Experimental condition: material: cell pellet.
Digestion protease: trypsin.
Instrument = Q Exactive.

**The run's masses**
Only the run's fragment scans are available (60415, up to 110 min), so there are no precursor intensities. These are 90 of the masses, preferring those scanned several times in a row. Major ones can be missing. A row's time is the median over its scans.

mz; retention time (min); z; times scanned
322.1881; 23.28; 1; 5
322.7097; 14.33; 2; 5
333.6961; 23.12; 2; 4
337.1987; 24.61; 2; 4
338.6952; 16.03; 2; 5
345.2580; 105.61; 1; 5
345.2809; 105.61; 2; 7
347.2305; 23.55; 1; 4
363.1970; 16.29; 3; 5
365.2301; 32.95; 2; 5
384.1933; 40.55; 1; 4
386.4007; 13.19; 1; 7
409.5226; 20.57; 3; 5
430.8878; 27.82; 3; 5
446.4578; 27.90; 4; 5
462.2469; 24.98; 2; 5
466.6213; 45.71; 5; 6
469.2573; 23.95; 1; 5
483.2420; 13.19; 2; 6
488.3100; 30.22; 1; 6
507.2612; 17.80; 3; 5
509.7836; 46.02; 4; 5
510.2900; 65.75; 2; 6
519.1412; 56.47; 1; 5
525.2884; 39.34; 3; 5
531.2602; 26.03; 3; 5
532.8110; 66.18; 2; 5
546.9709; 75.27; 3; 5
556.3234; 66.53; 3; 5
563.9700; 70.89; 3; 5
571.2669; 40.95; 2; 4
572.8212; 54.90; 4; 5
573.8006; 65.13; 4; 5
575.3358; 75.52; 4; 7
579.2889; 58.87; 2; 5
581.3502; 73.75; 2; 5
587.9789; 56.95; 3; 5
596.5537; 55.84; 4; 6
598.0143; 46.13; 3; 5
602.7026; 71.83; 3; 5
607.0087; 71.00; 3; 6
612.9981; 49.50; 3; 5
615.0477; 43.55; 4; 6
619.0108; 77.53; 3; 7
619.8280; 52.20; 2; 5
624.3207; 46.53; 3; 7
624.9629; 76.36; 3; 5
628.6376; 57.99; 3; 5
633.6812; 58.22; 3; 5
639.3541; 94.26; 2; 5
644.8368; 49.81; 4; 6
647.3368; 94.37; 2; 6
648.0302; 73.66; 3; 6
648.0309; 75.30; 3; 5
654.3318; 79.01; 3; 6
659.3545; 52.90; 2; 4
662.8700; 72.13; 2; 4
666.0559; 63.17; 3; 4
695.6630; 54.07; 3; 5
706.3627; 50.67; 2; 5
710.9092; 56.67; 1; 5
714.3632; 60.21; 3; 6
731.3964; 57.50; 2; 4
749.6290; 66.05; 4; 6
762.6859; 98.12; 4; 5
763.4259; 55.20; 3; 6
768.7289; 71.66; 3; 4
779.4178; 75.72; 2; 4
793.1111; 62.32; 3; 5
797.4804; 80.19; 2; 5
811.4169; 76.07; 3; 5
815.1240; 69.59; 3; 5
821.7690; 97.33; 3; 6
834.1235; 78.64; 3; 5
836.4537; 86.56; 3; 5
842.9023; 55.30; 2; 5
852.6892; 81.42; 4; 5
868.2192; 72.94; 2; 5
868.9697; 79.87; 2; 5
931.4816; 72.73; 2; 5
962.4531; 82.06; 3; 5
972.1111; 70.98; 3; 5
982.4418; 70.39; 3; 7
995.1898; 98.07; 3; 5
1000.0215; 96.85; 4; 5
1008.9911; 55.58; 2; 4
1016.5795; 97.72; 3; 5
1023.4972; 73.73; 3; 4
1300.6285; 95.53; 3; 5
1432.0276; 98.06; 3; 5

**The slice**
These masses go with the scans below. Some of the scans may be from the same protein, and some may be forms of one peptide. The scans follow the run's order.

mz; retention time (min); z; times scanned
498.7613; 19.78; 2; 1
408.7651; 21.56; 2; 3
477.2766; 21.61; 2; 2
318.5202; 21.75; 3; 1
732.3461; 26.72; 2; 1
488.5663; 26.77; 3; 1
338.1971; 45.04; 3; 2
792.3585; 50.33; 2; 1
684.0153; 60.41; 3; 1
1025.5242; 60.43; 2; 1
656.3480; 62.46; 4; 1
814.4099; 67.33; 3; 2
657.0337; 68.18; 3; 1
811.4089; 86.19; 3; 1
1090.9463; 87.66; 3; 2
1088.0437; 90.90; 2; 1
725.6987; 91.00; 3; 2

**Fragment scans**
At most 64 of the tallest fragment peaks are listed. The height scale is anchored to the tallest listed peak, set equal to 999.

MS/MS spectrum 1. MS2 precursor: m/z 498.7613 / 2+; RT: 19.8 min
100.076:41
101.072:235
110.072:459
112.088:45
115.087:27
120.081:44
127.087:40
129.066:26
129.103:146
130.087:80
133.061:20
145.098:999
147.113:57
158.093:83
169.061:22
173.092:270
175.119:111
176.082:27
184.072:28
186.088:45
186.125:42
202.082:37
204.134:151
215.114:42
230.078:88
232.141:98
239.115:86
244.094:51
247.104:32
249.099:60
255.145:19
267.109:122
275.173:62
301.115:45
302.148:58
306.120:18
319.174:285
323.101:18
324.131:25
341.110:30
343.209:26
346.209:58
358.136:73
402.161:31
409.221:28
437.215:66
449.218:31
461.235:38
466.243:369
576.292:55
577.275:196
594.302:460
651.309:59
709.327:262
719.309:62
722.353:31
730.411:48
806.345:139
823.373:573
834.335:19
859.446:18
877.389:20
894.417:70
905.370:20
ID: HEGIVDAAGK (secure, 99%)
Source protein: UDP-N-acetylglucosamine 2-epimerase (Non-hydrolyzing) (FUT82_08550, A0A0B7GTV6, Treponema phagedenis)
Peak annotations: 110.072 [H immonium] | 129.103 [y1-18] | 130.087 [y1-17] | 147.113 [y1] | 186.125 [y2-18] | 204.134 [y2] | 239.115 [a2] | 249.099 [b2-18] | 267.109 [b2] | 275.173 [y3] | 306.120 [b3-18] | 324.131 [b3] | 346.209 [y4] | 409.221 [a4] | 437.215 [b4] | 461.235 [y5] | 651.309 [b6] | 722.353 [b7] | 730.411 [y8] | 859.446 [y9]
Looks chimeric with: TANDQFSGR, 2+, precursor 498.23. Ions: 173.092 [b2] | 175.119 [y1] | 232.141 [y2] | 319.174 [y3] | 402.161 [b4] | 466.243 [y4] | 594.302 [y5] | 709.327 [y6] | 823.373 [y7]

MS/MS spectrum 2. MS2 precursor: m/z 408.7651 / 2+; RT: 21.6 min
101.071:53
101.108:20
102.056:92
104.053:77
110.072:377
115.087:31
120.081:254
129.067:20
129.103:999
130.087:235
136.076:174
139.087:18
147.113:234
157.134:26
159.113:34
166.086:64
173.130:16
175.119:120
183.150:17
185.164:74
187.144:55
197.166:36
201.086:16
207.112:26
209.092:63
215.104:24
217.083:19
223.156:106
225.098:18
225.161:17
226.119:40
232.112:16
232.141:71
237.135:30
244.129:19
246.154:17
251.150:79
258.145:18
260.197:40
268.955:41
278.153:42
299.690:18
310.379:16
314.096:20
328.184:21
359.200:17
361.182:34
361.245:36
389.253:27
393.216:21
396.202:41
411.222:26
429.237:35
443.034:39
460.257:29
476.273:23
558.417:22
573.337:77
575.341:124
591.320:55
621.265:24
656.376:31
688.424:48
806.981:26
ID: KIVDTIK (secure, 98%)
Source protein: UDP-N-acetylglucosamine 2-epimerase (Non-hydrolyzing) (FUT82_08550, A0A0B7GTV6, Treponema phagedenis)
Peak annotations: 101.108 [a1] | 129.103 [y1-18] | 130.087 [y1-17] | 147.113 [y1] | 225.161 [b2-17] | 260.197 [y2] | 361.245 [y3] | 476.273 [y4] | 575.341 [y5] | 688.424 [y6]

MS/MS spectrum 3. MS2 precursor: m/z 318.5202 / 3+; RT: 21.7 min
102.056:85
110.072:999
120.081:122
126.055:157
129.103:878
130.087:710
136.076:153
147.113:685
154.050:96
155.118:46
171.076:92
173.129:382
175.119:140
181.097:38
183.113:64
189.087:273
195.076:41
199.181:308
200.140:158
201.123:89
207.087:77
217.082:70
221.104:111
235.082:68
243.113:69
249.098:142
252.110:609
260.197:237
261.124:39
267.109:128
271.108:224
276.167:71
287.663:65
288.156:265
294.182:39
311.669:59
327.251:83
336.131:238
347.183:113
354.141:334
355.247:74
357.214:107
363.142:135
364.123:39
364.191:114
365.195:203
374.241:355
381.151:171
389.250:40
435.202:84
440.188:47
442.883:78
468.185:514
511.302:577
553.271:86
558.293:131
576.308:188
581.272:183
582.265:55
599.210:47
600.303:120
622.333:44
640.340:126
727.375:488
ID: ILSEHNLK (secure, 99%)
Source protein: UDP-N-acetylglucosamine 2-epimerase (Non-hydrolyzing) (FUT82_08550, A0A0B7GTV6, Treponema phagedenis)
Peak annotations: 102.056 [E immonium] | 110.072 [H immonium] | 129.103 [y1-18] | 130.087 [y1-17] | 147.113 [y1] | 199.181 [a2] | 260.197 [y2] | 311.669 [y5-18(2+)] | 336.131 [SEH-18 internal] | 354.141 [SEH internal] | 357.214 [y3-17] | 363.142 [EHN-18 internal] | 364.191 [y6(2+)] | 365.195 [HNL internal] | 374.241 [y3] | 381.151 [EHN internal] | 468.185 [SEHN internal] | 511.302 [y4] | 622.333 [y5-18] | 640.340 [y5] | 727.375 [y6]

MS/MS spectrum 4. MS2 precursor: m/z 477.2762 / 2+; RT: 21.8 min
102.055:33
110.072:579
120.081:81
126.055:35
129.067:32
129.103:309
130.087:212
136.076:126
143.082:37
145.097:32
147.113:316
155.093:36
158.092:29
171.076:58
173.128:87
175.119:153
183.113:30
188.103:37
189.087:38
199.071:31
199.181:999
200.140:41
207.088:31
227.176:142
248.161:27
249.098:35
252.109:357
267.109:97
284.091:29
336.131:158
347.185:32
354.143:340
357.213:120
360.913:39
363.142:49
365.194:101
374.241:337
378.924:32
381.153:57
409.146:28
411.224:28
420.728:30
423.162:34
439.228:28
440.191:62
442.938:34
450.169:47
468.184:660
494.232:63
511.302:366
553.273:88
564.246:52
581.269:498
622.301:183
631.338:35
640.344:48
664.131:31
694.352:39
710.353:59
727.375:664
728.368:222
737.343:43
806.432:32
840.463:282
The same neutral mass as scan 3, in a different charge state and at about the same time. Recurring here: that scan's y1, y3, y4, y5 and y6.
ID: ILSEHNLK (secure, 99%)
Source protein: UDP-N-acetylglucosamine 2-epimerase (Non-hydrolyzing) (FUT82_08550, A0A0B7GTV6, Treponema phagedenis)
Peak annotations: 102.055 [E immonium] | 110.072 [H immonium] | 129.103 [y1-18] | 130.087 [y1-17] | 147.113 [y1] | 199.181 [a2] | 227.176 [b2] | 249.098 [EH-18 internal] | 252.109 [HN internal] | 267.109 [EH internal] | 336.131 [SEH-18 internal] | 354.143 [SEH internal] | 357.213 [y3-17] | 363.142 [EHN-18 internal] | 365.194 [HNL internal] | 374.241 [y3] | 381.153 [EHN internal] | 468.184 [SEHN internal] | 511.302 [y4] | 640.344 [y5] | 694.352 [b6] | 710.353 [y6-17] | 727.375 [y6] | 840.463 [y7]

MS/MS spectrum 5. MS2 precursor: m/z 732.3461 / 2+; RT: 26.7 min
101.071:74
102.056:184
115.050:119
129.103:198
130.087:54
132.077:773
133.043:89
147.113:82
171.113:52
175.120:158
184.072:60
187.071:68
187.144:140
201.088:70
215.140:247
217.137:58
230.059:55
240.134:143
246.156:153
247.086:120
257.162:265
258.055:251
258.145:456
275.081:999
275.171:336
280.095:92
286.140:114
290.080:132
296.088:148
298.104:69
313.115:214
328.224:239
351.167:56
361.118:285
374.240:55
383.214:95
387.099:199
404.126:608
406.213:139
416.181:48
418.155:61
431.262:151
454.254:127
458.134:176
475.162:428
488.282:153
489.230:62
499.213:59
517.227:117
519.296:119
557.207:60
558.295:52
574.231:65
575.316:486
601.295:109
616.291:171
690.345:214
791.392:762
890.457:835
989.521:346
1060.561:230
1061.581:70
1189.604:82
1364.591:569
ID: NC(cam)EAVVTDSGGVQK (secure, 99%)
Source protein: UDP-N-acetylglucosamine 2-epimerase (Non-hydrolyzing) (FUT82_08550, A0A0B7GTV6, Treponema phagedenis)
Peak annotations: 101.071 [Q immonium] | 102.056 [E immonium] | 115.050 [GG internal] | 129.103 [y1-18] | 130.087 [y1-17] | 133.043 [C(cam) immonium] | 147.113 [y1] | 171.113 [AV internal] | 201.088 [EA internal] | 247.086 [a2] | 257.162 [y2-18] | 258.055 [b2-17] | 258.145 [y2-17] | 275.081 [b2] | 275.171 [y2] | 290.080 [C(cam)E internal] | 361.118 [C(cam)EA internal] | 374.240 [y3] | 387.099 [b3-17] | 404.126 [b3] | 431.262 [y4] | 458.134 [b4-17] | 475.162 [b4] | 488.282 [y5] | 557.207 [b5-17] | 558.295 [y6-17] | 574.231 [b5] | 575.316 [y6] | 690.345 [y7] | 791.392 [y8] | 890.457 [y9] | 989.521 [y10] | 1060.561 [y11] | 1189.604 [y12]

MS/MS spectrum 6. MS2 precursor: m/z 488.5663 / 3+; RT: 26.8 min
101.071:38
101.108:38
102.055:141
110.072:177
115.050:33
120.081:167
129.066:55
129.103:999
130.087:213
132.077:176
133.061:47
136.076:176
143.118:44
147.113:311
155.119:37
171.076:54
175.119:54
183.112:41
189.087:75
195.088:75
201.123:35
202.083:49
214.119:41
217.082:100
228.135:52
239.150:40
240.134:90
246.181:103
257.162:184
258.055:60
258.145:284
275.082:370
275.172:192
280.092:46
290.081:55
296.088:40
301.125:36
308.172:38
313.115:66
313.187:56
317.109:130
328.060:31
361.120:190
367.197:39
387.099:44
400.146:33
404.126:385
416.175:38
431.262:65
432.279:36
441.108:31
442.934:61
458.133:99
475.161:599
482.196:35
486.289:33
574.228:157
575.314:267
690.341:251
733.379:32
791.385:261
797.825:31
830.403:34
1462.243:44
The same neutral mass as scan 5, in a different charge state and at about the same time. The peaks in common include scan 5's b4, b5, y1, y2, y4, y6, y7 and y8.
ID: NC(cam)EAVVTDSGGVQK (secure, 99%)
Source protein: UDP-N-acetylglucosamine 2-epimerase (Non-hydrolyzing) (FUT82_08550, A0A0B7GTV6, Treponema phagedenis)
Peak annotations: 101.071 [Q immonium] | 101.108 [K immonium] | 102.055 [E immonium] | 115.050 [GG internal] | 129.103 [y1-18] | 130.087 [y1-17] | 147.113 [y1] | 183.112 [VT-18 internal] | 189.087 [TD-28 internal] | 201.123 [VT internal] | 202.083 [SGG internal] | 214.119 [GGV internal] | 217.082 [TD internal] | 228.135 [VQ internal] | 257.162 [y2-18] | 258.055 [b2-17] | 258.145 [y2-17] | 275.082 [b2] | 275.172 [y2] | 290.081 [C(cam)E internal] | 317.109 [DSGG internal] | 361.120 [C(cam)EA internal] | 387.099 [b3-17] | 404.126 [b3] | 431.262 [y4] | 458.133 [b4-17] | 475.161 [b4] | 574.228 [b5] | 575.314 [y6] | 690.341 [y7] | 791.385 [y8]

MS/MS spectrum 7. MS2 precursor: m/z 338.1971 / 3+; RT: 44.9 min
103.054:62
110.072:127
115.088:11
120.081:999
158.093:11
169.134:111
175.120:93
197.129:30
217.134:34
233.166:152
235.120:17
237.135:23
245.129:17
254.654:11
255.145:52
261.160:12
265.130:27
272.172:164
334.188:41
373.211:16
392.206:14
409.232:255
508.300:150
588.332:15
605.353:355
ID: FIFPVHPR (secure, 99%)
Source protein: UDP-N-acetylglucosamine 2-epimerase (Non-hydrolyzing) (FUT82_08550, A0A0B7GTV6, Treponema phagedenis)
Peak annotations: 110.072 [H immonium] | 120.081 [F immonium] | 158.093 [y1-17] | 169.134 [PV-28 internal] | 175.120 [y1] | 197.129 [PV internal] | 217.134 [FP-28 internal] | 233.166 [a2] | 235.120 [HP internal] | 237.135 [VH internal] | 245.129 [FP internal] | 254.654 [y4(2+)] | 255.145 [y2-17] | 261.160 [b2] | 272.172 [y2] | 334.188 [PVH internal] | 392.206 [y3-17] | 409.232 [y3] | 508.300 [y4] | 588.332 [y5-17] | 605.353 [y5]

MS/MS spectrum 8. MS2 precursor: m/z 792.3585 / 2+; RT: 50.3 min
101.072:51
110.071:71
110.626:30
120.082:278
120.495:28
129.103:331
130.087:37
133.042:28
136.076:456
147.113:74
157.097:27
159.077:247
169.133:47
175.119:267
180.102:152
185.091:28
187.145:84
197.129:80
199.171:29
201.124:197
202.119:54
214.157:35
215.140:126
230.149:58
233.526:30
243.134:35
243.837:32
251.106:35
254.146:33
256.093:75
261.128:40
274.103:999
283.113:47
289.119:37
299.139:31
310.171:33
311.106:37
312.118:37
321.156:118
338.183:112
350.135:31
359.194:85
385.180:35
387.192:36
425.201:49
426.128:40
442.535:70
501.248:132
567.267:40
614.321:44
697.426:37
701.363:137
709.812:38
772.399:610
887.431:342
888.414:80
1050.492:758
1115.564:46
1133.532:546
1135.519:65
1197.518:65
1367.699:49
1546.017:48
ID: TGDIM(ox)YDASLYYR (secure, 99%)
Source protein: UDP-N-acetylglucosamine 2-epimerase (Non-hydrolyzing) (FUT82_08550, A0A0B7GTV6, Treponema phagedenis)
Peak annotations: 136.076 [Y immonium] | 159.077 [b2] | 175.119 [y1] | 201.124 [SL internal] | 256.093 [b3-18] | 261.128 [IM(ox) internal] | 274.103 [b3] | 283.113 [M(ox)Y-28 internal] | 311.106 [M(ox)Y internal] | 321.156 [y2-17] | 338.183 [y2] | 350.135 [YDA internal] | 359.194 [a4] | 387.192 [b4] | 501.248 [y3] | 701.363 [y5] | 772.399 [y6] | 887.431 [y7] | 1050.492 [y8] | 1133.532 [y9-64] | 1197.518 [y9]

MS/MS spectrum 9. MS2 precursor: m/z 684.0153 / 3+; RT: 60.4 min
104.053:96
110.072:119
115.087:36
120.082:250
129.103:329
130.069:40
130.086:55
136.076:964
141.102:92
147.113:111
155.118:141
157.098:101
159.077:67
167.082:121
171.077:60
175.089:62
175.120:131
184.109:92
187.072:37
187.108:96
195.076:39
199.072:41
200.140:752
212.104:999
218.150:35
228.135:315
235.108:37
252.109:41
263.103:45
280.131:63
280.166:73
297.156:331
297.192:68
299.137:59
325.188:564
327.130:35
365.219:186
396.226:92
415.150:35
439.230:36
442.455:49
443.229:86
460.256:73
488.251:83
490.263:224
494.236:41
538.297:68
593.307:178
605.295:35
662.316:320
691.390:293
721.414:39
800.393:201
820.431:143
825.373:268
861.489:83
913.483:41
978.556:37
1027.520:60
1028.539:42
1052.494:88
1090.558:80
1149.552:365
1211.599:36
ID: NISVPNIYPNLYGDGNTAK (secure, 99%)
Source protein: UDP-N-acetylglucosamine 2-epimerase (Non-hydrolyzing) (FUT82_08550, A0A0B7GTV6, Treponema phagedenis)
Peak annotations: 129.103 [y1-18] | 130.086 [y1-17] | 136.076 [Y immonium] | 147.113 [y1] | 184.109 [PN-28 internal] | 187.108 [SV internal] | 200.140 [a2] | 212.104 [PN internal] | 218.150 [y2] | 228.135 [b2] | 297.156 [b3-18] | 325.188 [PNI internal] | 396.226 [b4-18] | 488.251 [PNIY internal] | 490.263 [y5] | 605.295 [y6] | 662.316 [y7] | 825.373 [y8] | 1052.494 [y10] | 1149.552 [y11]
Looks chimeric with: ESTDFAANPSNIDFYTVR, 3+, precursor 682.99. Ions: 175.120 [y1] | 538.297 [y4] | 800.393 [y6] | 913.483 [y7] | 1027.520 [y8]

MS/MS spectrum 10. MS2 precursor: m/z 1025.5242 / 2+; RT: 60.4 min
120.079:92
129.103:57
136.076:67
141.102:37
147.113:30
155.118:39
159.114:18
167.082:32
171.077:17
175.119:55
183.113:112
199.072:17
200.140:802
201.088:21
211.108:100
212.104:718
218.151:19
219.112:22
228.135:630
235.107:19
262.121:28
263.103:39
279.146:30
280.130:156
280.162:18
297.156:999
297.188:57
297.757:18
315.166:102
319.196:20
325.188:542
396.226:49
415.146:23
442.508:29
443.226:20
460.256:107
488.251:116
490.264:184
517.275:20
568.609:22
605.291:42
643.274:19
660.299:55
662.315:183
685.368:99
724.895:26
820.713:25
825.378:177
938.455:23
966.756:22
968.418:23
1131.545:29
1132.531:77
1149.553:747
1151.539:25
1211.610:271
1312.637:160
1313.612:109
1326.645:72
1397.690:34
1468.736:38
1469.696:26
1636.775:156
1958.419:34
The same neutral mass as scan 9, at another charge and at about the same time. Shared peaks include scan 9's b2, y1, y2, y5, y6, y7, y8 and y11.
ID: NISVPNIYPNLYGDGNTAK (secure, 99%)
Source protein: UDP-N-acetylglucosamine 2-epimerase (Non-hydrolyzing) (FUT82_08550, A0A0B7GTV6, Treponema phagedenis)
Peak annotations: 129.103 [y1-18] | 136.076 [Y immonium] | 147.113 [y1] | 200.140 [a2] | 211.108 [b2-17] | 212.104 [PN internal] | 218.151 [y2] | 228.135 [b2] | 297.156 [b3-18] | 315.166 [b3] | 319.196 [y3] | 325.188 [PNI internal] | 396.226 [b4-18] | 488.251 [PNIY internal] | 490.264 [y5] | 605.291 [y6] | 660.299 [PNLYGD internal] | 662.315 [y7] | 825.378 [y8] | 938.455 [y9] | 1131.545 [y11-18] | 1132.531 [y11-17] | 1149.553 [y11] | 1312.637 [y12] | 1636.775 [y15]

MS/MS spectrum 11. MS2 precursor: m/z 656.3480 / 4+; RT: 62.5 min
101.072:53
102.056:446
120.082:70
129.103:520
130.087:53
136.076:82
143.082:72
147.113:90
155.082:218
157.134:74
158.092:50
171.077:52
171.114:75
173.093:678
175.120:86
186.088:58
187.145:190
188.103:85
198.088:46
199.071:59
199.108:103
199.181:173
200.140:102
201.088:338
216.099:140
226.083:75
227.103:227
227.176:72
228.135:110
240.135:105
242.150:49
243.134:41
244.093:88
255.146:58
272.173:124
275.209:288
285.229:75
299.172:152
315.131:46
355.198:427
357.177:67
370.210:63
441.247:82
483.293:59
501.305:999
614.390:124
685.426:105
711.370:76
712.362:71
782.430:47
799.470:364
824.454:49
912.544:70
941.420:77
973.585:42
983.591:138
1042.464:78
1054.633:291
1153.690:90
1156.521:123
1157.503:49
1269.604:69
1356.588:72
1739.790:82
ID: AENTDDPEKLENIVAAINALPEKK (secure, 99%)
Source protein: UDP-N-acetylglucosamine 2-epimerase (Non-hydrolyzing) (FUT82_08550, A0A0B7GTV6, Treponema phagedenis)
Peak annotations: 102.056 [E immonium] | 129.103 [y1-18] | 130.087 [y1-17] | 143.082 [AA internal] | 147.113 [y1] | 158.092 [NA-28 internal] | 171.114 [VA internal] | 173.093 [a2] | 186.088 [NA internal] | 188.103 [NT-28 internal] | 198.088 [NT-18 internal] | 199.108 [PE-28 internal] | 200.140 [NI-28 internal] | 201.088 [b2] | 216.099 [NT internal] | 226.083 [EN-18 internal] | 227.103 [PE internal] | 228.135 [NI internal] | 242.150 [y4-18(2+)] | 243.134 [LE internal] | 244.093 [EN internal] | 275.209 [y2] | 299.172 [AIN internal] | 315.131 [b3] | 355.198 [PEK internal] | 357.177 [LEN internal] | 370.210 [AAIN internal] | 483.293 [y4-18] | 501.305 [y4] | 614.390 [y5] | 685.426 [y6] | 711.370 [PEKLEN internal] | 799.470 [y7] | 983.591 [y9] | 1054.633 [y10] | 1153.690 [y11] | 1356.588 [b12]

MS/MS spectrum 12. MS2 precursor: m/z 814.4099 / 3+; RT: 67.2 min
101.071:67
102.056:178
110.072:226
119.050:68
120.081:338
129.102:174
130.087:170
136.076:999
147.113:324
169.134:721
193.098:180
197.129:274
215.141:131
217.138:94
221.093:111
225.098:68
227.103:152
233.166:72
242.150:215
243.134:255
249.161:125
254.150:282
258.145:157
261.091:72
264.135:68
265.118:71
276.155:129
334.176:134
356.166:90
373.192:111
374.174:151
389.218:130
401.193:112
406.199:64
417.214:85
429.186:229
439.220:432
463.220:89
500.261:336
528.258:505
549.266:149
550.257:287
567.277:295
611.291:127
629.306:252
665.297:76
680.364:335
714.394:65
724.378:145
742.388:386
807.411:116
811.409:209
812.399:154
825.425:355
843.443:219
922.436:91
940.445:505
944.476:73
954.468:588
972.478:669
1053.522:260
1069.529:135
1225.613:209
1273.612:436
ID: FGSHVTLTEPVGYLEMLQYEK (secure, 99%)
Source protein: UDP-N-acetylglucosamine 2-epimerase (Non-hydrolyzing) (FUT82_08550, A0A0B7GTV6, Treponema phagedenis)
Peak annotations: 101.071 [Q immonium] | 102.056 [E immonium] | 110.072 [H immonium] | 120.081 [F immonium] | 129.102 [y1-18] | 130.087 [y1-17] | 136.076 [Y immonium] | 147.113 [y1] | 169.134 [PV-28 internal] | 193.098 [GY-28 internal] | 197.129 [PV internal] | 215.141 [TL internal] | 221.093 [GY internal] | 225.098 [SH internal] | 227.103 [EP internal] | 242.150 [LQ internal] | 243.134 [LE internal] | 254.150 [PVG internal] | 258.145 [y2-18] | 261.091 [EM internal] | 264.135 [a3] | 276.155 [y2] | 334.176 [GYL internal] | 356.166 [LEM-18 internal] | 373.192 [MLQ internal] | 374.174 [LEM internal] | 401.193 [a4] | 406.199 [y6(2+)] | 417.214 [PVGY internal] | 429.186 [b4] | 439.220 [y3] | 463.220 [GYLE internal] | 500.261 [a5] | 528.258 [b5] | 549.266 [y4-18] | 550.257 [y4-17] | 567.277 [y4] | 611.291 [b6-18] | 629.306 [b6] | 680.364 [y5] | 714.394 [a7] | 724.378 [b7-18] | 742.388 [b7] | 811.409 [y6] | 825.425 [b8-18] | 843.443 [b8] | 922.436 [y7-18] | 940.445 [y7] | 954.468 [b9-18] | 972.478 [b9] | 1053.522 [y8] | 1069.529 [b10] | 1225.613 [b12] | 1273.612 [y10]

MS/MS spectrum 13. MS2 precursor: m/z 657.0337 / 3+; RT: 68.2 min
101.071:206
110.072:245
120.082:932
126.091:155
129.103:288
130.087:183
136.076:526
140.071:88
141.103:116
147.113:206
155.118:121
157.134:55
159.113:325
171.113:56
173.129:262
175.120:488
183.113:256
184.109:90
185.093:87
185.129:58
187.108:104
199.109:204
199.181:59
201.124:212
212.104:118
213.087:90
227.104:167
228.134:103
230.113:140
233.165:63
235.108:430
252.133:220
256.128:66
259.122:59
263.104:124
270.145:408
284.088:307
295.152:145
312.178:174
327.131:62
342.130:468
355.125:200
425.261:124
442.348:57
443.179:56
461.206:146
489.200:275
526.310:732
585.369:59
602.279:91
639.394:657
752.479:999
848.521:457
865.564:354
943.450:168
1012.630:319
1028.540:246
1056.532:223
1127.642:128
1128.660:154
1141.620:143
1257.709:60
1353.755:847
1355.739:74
ID: LSSVQTPEDFILLTIHR (secure, 99%)
Source protein: UDP-N-acetylglucosamine 2-epimerase (Non-hydrolyzing) (FUT82_08550, A0A0B7GTV6, Treponema phagedenis)
Peak annotations: 101.071 [Q immonium] | 110.072 [H immonium] | 120.082 [F immonium] | 159.113 [SV-28 internal] | 171.113 [TP-28 internal] | 173.129 [a2] | 175.120 [y1] | 183.113 [b2-18] | 187.108 [SV internal] | 199.109 [TP internal] | 201.124 [b2] | 212.104 [QT-18 internal] | 227.104 [PE internal] | 228.134 [VQ internal] | 230.113 [QT internal] | 235.108 [DF-28 internal] | 263.104 [DF internal] | 270.145 [b3-18] | 295.152 [y2-17] | 312.178 [y2] | 342.130 [PED internal] | 425.261 [y3] | 443.179 [TPED internal] | 489.200 [PEDF internal] | 526.310 [y4] | 602.279 [PEDFI internal] | 639.394 [y5] | 752.479 [y6] | 865.564 [y7] | 1012.630 [y8] | 1353.755 [y11]

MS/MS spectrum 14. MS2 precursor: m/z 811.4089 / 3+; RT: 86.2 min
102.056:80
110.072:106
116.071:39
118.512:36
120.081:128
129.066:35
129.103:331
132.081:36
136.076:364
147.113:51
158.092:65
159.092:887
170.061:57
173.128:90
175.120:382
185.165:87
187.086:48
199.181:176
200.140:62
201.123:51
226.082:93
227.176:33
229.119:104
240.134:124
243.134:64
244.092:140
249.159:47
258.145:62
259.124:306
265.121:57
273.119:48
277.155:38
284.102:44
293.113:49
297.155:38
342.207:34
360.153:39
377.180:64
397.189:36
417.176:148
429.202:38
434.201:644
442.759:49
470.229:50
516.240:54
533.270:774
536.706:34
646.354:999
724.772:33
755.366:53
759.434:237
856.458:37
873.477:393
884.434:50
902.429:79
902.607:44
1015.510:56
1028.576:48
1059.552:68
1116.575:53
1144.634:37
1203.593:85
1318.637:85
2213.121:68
ID: EKTEWVELVDSGWNILVGSDR (secure, 99%)
Source protein: UDP-N-acetylglucosamine 2-epimerase (Non-hydrolyzing) (FUT82_08550, A0A0B7GTV6, Treponema phagedenis)
Peak annotations: 102.056 [a1] | 158.092 [y1-17] | 159.092 [W immonium] | 175.120 [y1] | 199.181 [IL-28 internal] | 201.123 [VE-28 internal] | 227.176 [IL internal] | 229.119 [VE internal] | 240.134 [b2-18] | 243.134 [EL internal] | 258.145 [b2] | 273.119 [y2-17] | 360.153 [y3-17] | 377.180 [y3] | 417.176 [y4-17] | 434.201 [y4] | 470.229 [b4-18] | 516.240 [y5-17] | 533.270 [y5] | 646.354 [y6] | 755.366 [b6-18] | 759.434 [y7] | 856.458 [y8-17] | 873.477 [y8] | 902.429 [b7] | 1015.510 [b8] | 1059.552 [y9] | 1116.575 [y10] | 1203.593 [y11] | 1318.637 [y12]

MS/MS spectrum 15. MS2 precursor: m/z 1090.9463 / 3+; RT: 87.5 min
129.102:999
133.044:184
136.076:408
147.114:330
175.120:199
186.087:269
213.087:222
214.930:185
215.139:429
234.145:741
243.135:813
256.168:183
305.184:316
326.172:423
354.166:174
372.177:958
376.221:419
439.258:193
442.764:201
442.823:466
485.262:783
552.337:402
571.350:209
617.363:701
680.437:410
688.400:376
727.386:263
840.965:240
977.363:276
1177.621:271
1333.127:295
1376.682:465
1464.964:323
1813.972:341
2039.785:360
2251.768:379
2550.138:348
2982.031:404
ID: IEELLLELKPDILLVYGDTNSTLAGALAASK (probable, 90%)
Source protein: UDP-N-acetylglucosamine 2-epimerase (Non-hydrolyzing) (FUT82_08550, A0A0B7GTV6, Treponema phagedenis)
Peak annotations: 129.102 [y1-18] | 136.076 [Y immonium] | 147.114 [y1] | 213.087 [PD internal] | 215.139 [a2] | 234.145 [y2] | 243.135 [b2] | 256.168 [ALA internal] | 305.184 [y3] | 326.172 [PDI internal] | 354.166 [b3-18] | 372.177 [b3] | 376.221 [y4] | 439.258 [PDIL internal] | 442.764 [y10-18(2+)] | 485.262 [b4] | 552.337 [PDILL internal] | 617.363 [y7] | 688.400 [y8]

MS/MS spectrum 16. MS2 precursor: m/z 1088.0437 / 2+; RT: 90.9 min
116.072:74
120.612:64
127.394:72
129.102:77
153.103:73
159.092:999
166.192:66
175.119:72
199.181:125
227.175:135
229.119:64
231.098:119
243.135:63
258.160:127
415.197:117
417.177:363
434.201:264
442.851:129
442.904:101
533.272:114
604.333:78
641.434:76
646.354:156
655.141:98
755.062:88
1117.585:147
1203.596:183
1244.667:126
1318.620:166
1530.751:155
Compared with scan 14, this peptide measures about 257.13 Da lighter. The peaks in common include that scan's y1, y4, y5 and y6.
ID: TEWVELVDSGWNILVGSDR (probable, 90%)
Source protein: UDP-N-acetylglucosamine 2-epimerase (Non-hydrolyzing) (FUT82_08550, A0A0B7GTV6, Treponema phagedenis)
Peak annotations: 159.092 [W immonium] | 175.119 [y1] | 199.181 [IL-28 internal] | 227.175 [IL internal] | 229.119 [VE internal] | 231.098 [b2] | 243.135 [EL internal] | 415.197 [EWV internal] | 417.177 [b3] | 434.201 [y4] | 533.272 [y5] | 646.354 [y6]

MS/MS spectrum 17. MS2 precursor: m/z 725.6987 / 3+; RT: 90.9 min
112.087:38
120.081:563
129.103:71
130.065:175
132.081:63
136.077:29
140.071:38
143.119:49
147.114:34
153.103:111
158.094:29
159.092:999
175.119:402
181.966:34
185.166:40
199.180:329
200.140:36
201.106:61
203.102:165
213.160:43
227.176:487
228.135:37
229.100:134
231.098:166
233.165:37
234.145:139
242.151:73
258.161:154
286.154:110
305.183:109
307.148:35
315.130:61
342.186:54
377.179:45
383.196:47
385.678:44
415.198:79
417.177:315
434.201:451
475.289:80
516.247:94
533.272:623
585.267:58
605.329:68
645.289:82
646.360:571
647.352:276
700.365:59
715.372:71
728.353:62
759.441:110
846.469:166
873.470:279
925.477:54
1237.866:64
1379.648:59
The same neutral mass as scan 16, at another charge and at about the same time. The peaks in common include that scan's b2, b3, y1, y4, y5 and y6.
ID: TEWVELVDSGWNILVGSDR (secure, 99%)
Source protein: UDP-N-acetylglucosamine 2-epimerase (Non-hydrolyzing) (FUT82_08550, A0A0B7GTV6, Treponema phagedenis)
Peak annotations: 112.087 [R-17 immonium] | 158.094 [y1-17] | 159.092 [W immonium] | 175.119 [y1] | 185.166 [LV-28 internal] | 199.180 [IL-28 internal] | 200.140 [NI-28 internal] | 203.102 [a2] | 213.160 [LV internal] | 227.176 [IL internal] | 228.135 [NI internal] | 231.098 [b2] | 258.161 [WV-28 internal] | 286.154 [WV internal] | 377.179 [y3] | 415.198 [EWV internal] | 417.177 [b3] | 434.201 [y4] | 516.247 [b4] | 533.272 [y5] | 645.289 [b5] | 646.360 [y6] | 759.441 [y7]

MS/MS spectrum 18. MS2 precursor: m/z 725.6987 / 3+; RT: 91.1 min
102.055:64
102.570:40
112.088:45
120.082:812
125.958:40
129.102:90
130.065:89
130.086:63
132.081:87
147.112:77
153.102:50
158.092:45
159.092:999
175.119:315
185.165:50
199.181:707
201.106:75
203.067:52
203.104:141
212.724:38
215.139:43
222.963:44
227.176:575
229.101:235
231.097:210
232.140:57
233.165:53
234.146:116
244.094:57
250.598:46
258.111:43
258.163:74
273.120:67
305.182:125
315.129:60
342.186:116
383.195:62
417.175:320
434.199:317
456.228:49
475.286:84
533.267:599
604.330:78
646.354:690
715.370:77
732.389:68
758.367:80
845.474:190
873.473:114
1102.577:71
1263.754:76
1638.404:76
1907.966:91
Same precursor as scan 17 and at about the same time. Recurring here: that scan's b2, b3, y1, y4, y5 and y6.
ID: TEWVELVDSGWNILVGSDR (probable, 90%)
Source protein: UDP-N-acetylglucosamine 2-epimerase (Non-hydrolyzing) (FUT82_08550, A0A0B7GTV6, Treponema phagedenis)
Peak annotations: 102.055 [E immonium] | 112.088 [R-17 immonium] | 158.092 [y1-17] | 159.092 [W immonium] | 175.119 [y1] | 203.067 [DS internal] | 203.104 [a2] | 231.097 [b2] | 273.120 [y2-17] | 417.175 [b3] | 434.199 [y4] | 533.267 [y5] | 646.354 [y6] | 758.367 [b6] | 873.473 [y8]
Looks chimeric with: ILIPMINEAAFILQEGIASK, 3+, precursor 724.41. Ions: 147.112 [y1] | 227.176 [b2] | 234.146 [y2] | 305.182 [y3] | 475.286 [y5] | 604.330 [y6] | 732.389 [y7] | 845.474 [y8]

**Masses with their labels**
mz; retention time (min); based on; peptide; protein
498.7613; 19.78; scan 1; HEGIVDAAGK; UDP-N-acetylglucosamine 2-epimerase (Non-hydrolyzing) (A0A0B7GTV6)
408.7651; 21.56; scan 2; KIVDTIK; UDP-N-acetylglucosamine 2-epimerase (Non-hydrolyzing) (A0A0B7GTV6)
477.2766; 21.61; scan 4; ILSEHNLK; UDP-N-acetylglucosamine 2-epimerase (Non-hydrolyzing) (A0A0B7GTV6)
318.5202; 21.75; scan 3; ILSEHNLK; UDP-N-acetylglucosamine 2-epimerase (Non-hydrolyzing) (A0A0B7GTV6)
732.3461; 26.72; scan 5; NC(cam)EAVVTDSGGVQK; UDP-N-acetylglucosamine 2-epimerase (Non-hydrolyzing) (A0A0B7GTV6)
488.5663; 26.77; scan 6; NC(cam)EAVVTDSGGVQK; UDP-N-acetylglucosamine 2-epimerase (Non-hydrolyzing) (A0A0B7GTV6)
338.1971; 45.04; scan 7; FIFPVHPR; UDP-N-acetylglucosamine 2-epimerase (Non-hydrolyzing) (A0A0B7GTV6)
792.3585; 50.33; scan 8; TGDIM(ox)YDASLYYR; UDP-N-acetylglucosamine 2-epimerase (Non-hydrolyzing) (A0A0B7GTV6)
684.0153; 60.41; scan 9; NISVPNIYPNLYGDGNTAK; UDP-N-acetylglucosamine 2-epimerase (Non-hydrolyzing) (A0A0B7GTV6)
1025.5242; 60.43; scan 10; NISVPNIYPNLYGDGNTAK; UDP-N-acetylglucosamine 2-epimerase (Non-hydrolyzing) (A0A0B7GTV6)
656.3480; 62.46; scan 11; AENTDDPEKLENIVAAINALPEKK; UDP-N-acetylglucosamine 2-epimerase (Non-hydrolyzing) (A0A0B7GTV6)
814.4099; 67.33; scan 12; FGSHVTLTEPVGYLEMLQYEK; UDP-N-acetylglucosamine 2-epimerase (Non-hydrolyzing) (A0A0B7GTV6)
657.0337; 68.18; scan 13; LSSVQTPEDFILLTIHR; UDP-N-acetylglucosamine 2-epimerase (Non-hydrolyzing) (A0A0B7GTV6)
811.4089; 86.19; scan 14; EKTEWVELVDSGWNILVGSDR; UDP-N-acetylglucosamine 2-epimerase (Non-hydrolyzing) (A0A0B7GTV6)
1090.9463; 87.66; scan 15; IEELLLELKPDILLVYGDTNSTLAGALAASK; UDP-N-acetylglucosamine 2-epimerase (Non-hydrolyzing) (A0A0B7GTV6)
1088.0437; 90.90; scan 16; TEWVELVDSGWNILVGSDR; UDP-N-acetylglucosamine 2-epimerase (Non-hydrolyzing) (A0A0B7GTV6)
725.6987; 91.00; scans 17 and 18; TEWVELVDSGWNILVGSDR; UDP-N-acetylglucosamine 2-epimerase (Non-hydrolyzing) (A0A0B7GTV6)

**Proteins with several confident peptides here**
- Scans 1, 2, 3, 4, 5, 6, 7, 8, 9, 10, 11, 12, 13, 14, 15, 16, 17 and 18: 13 peptides of UDP-N-acetylglucosamine 2-epimerase (Non-hydrolyzing) (FUT82_08550, A0A0B7GTV6, Treponema phagedenis). These scans cover residues 81-111, 159-168, 179-191, 194-242, 246-288, 302-322 and 324-349 of its 359 residues.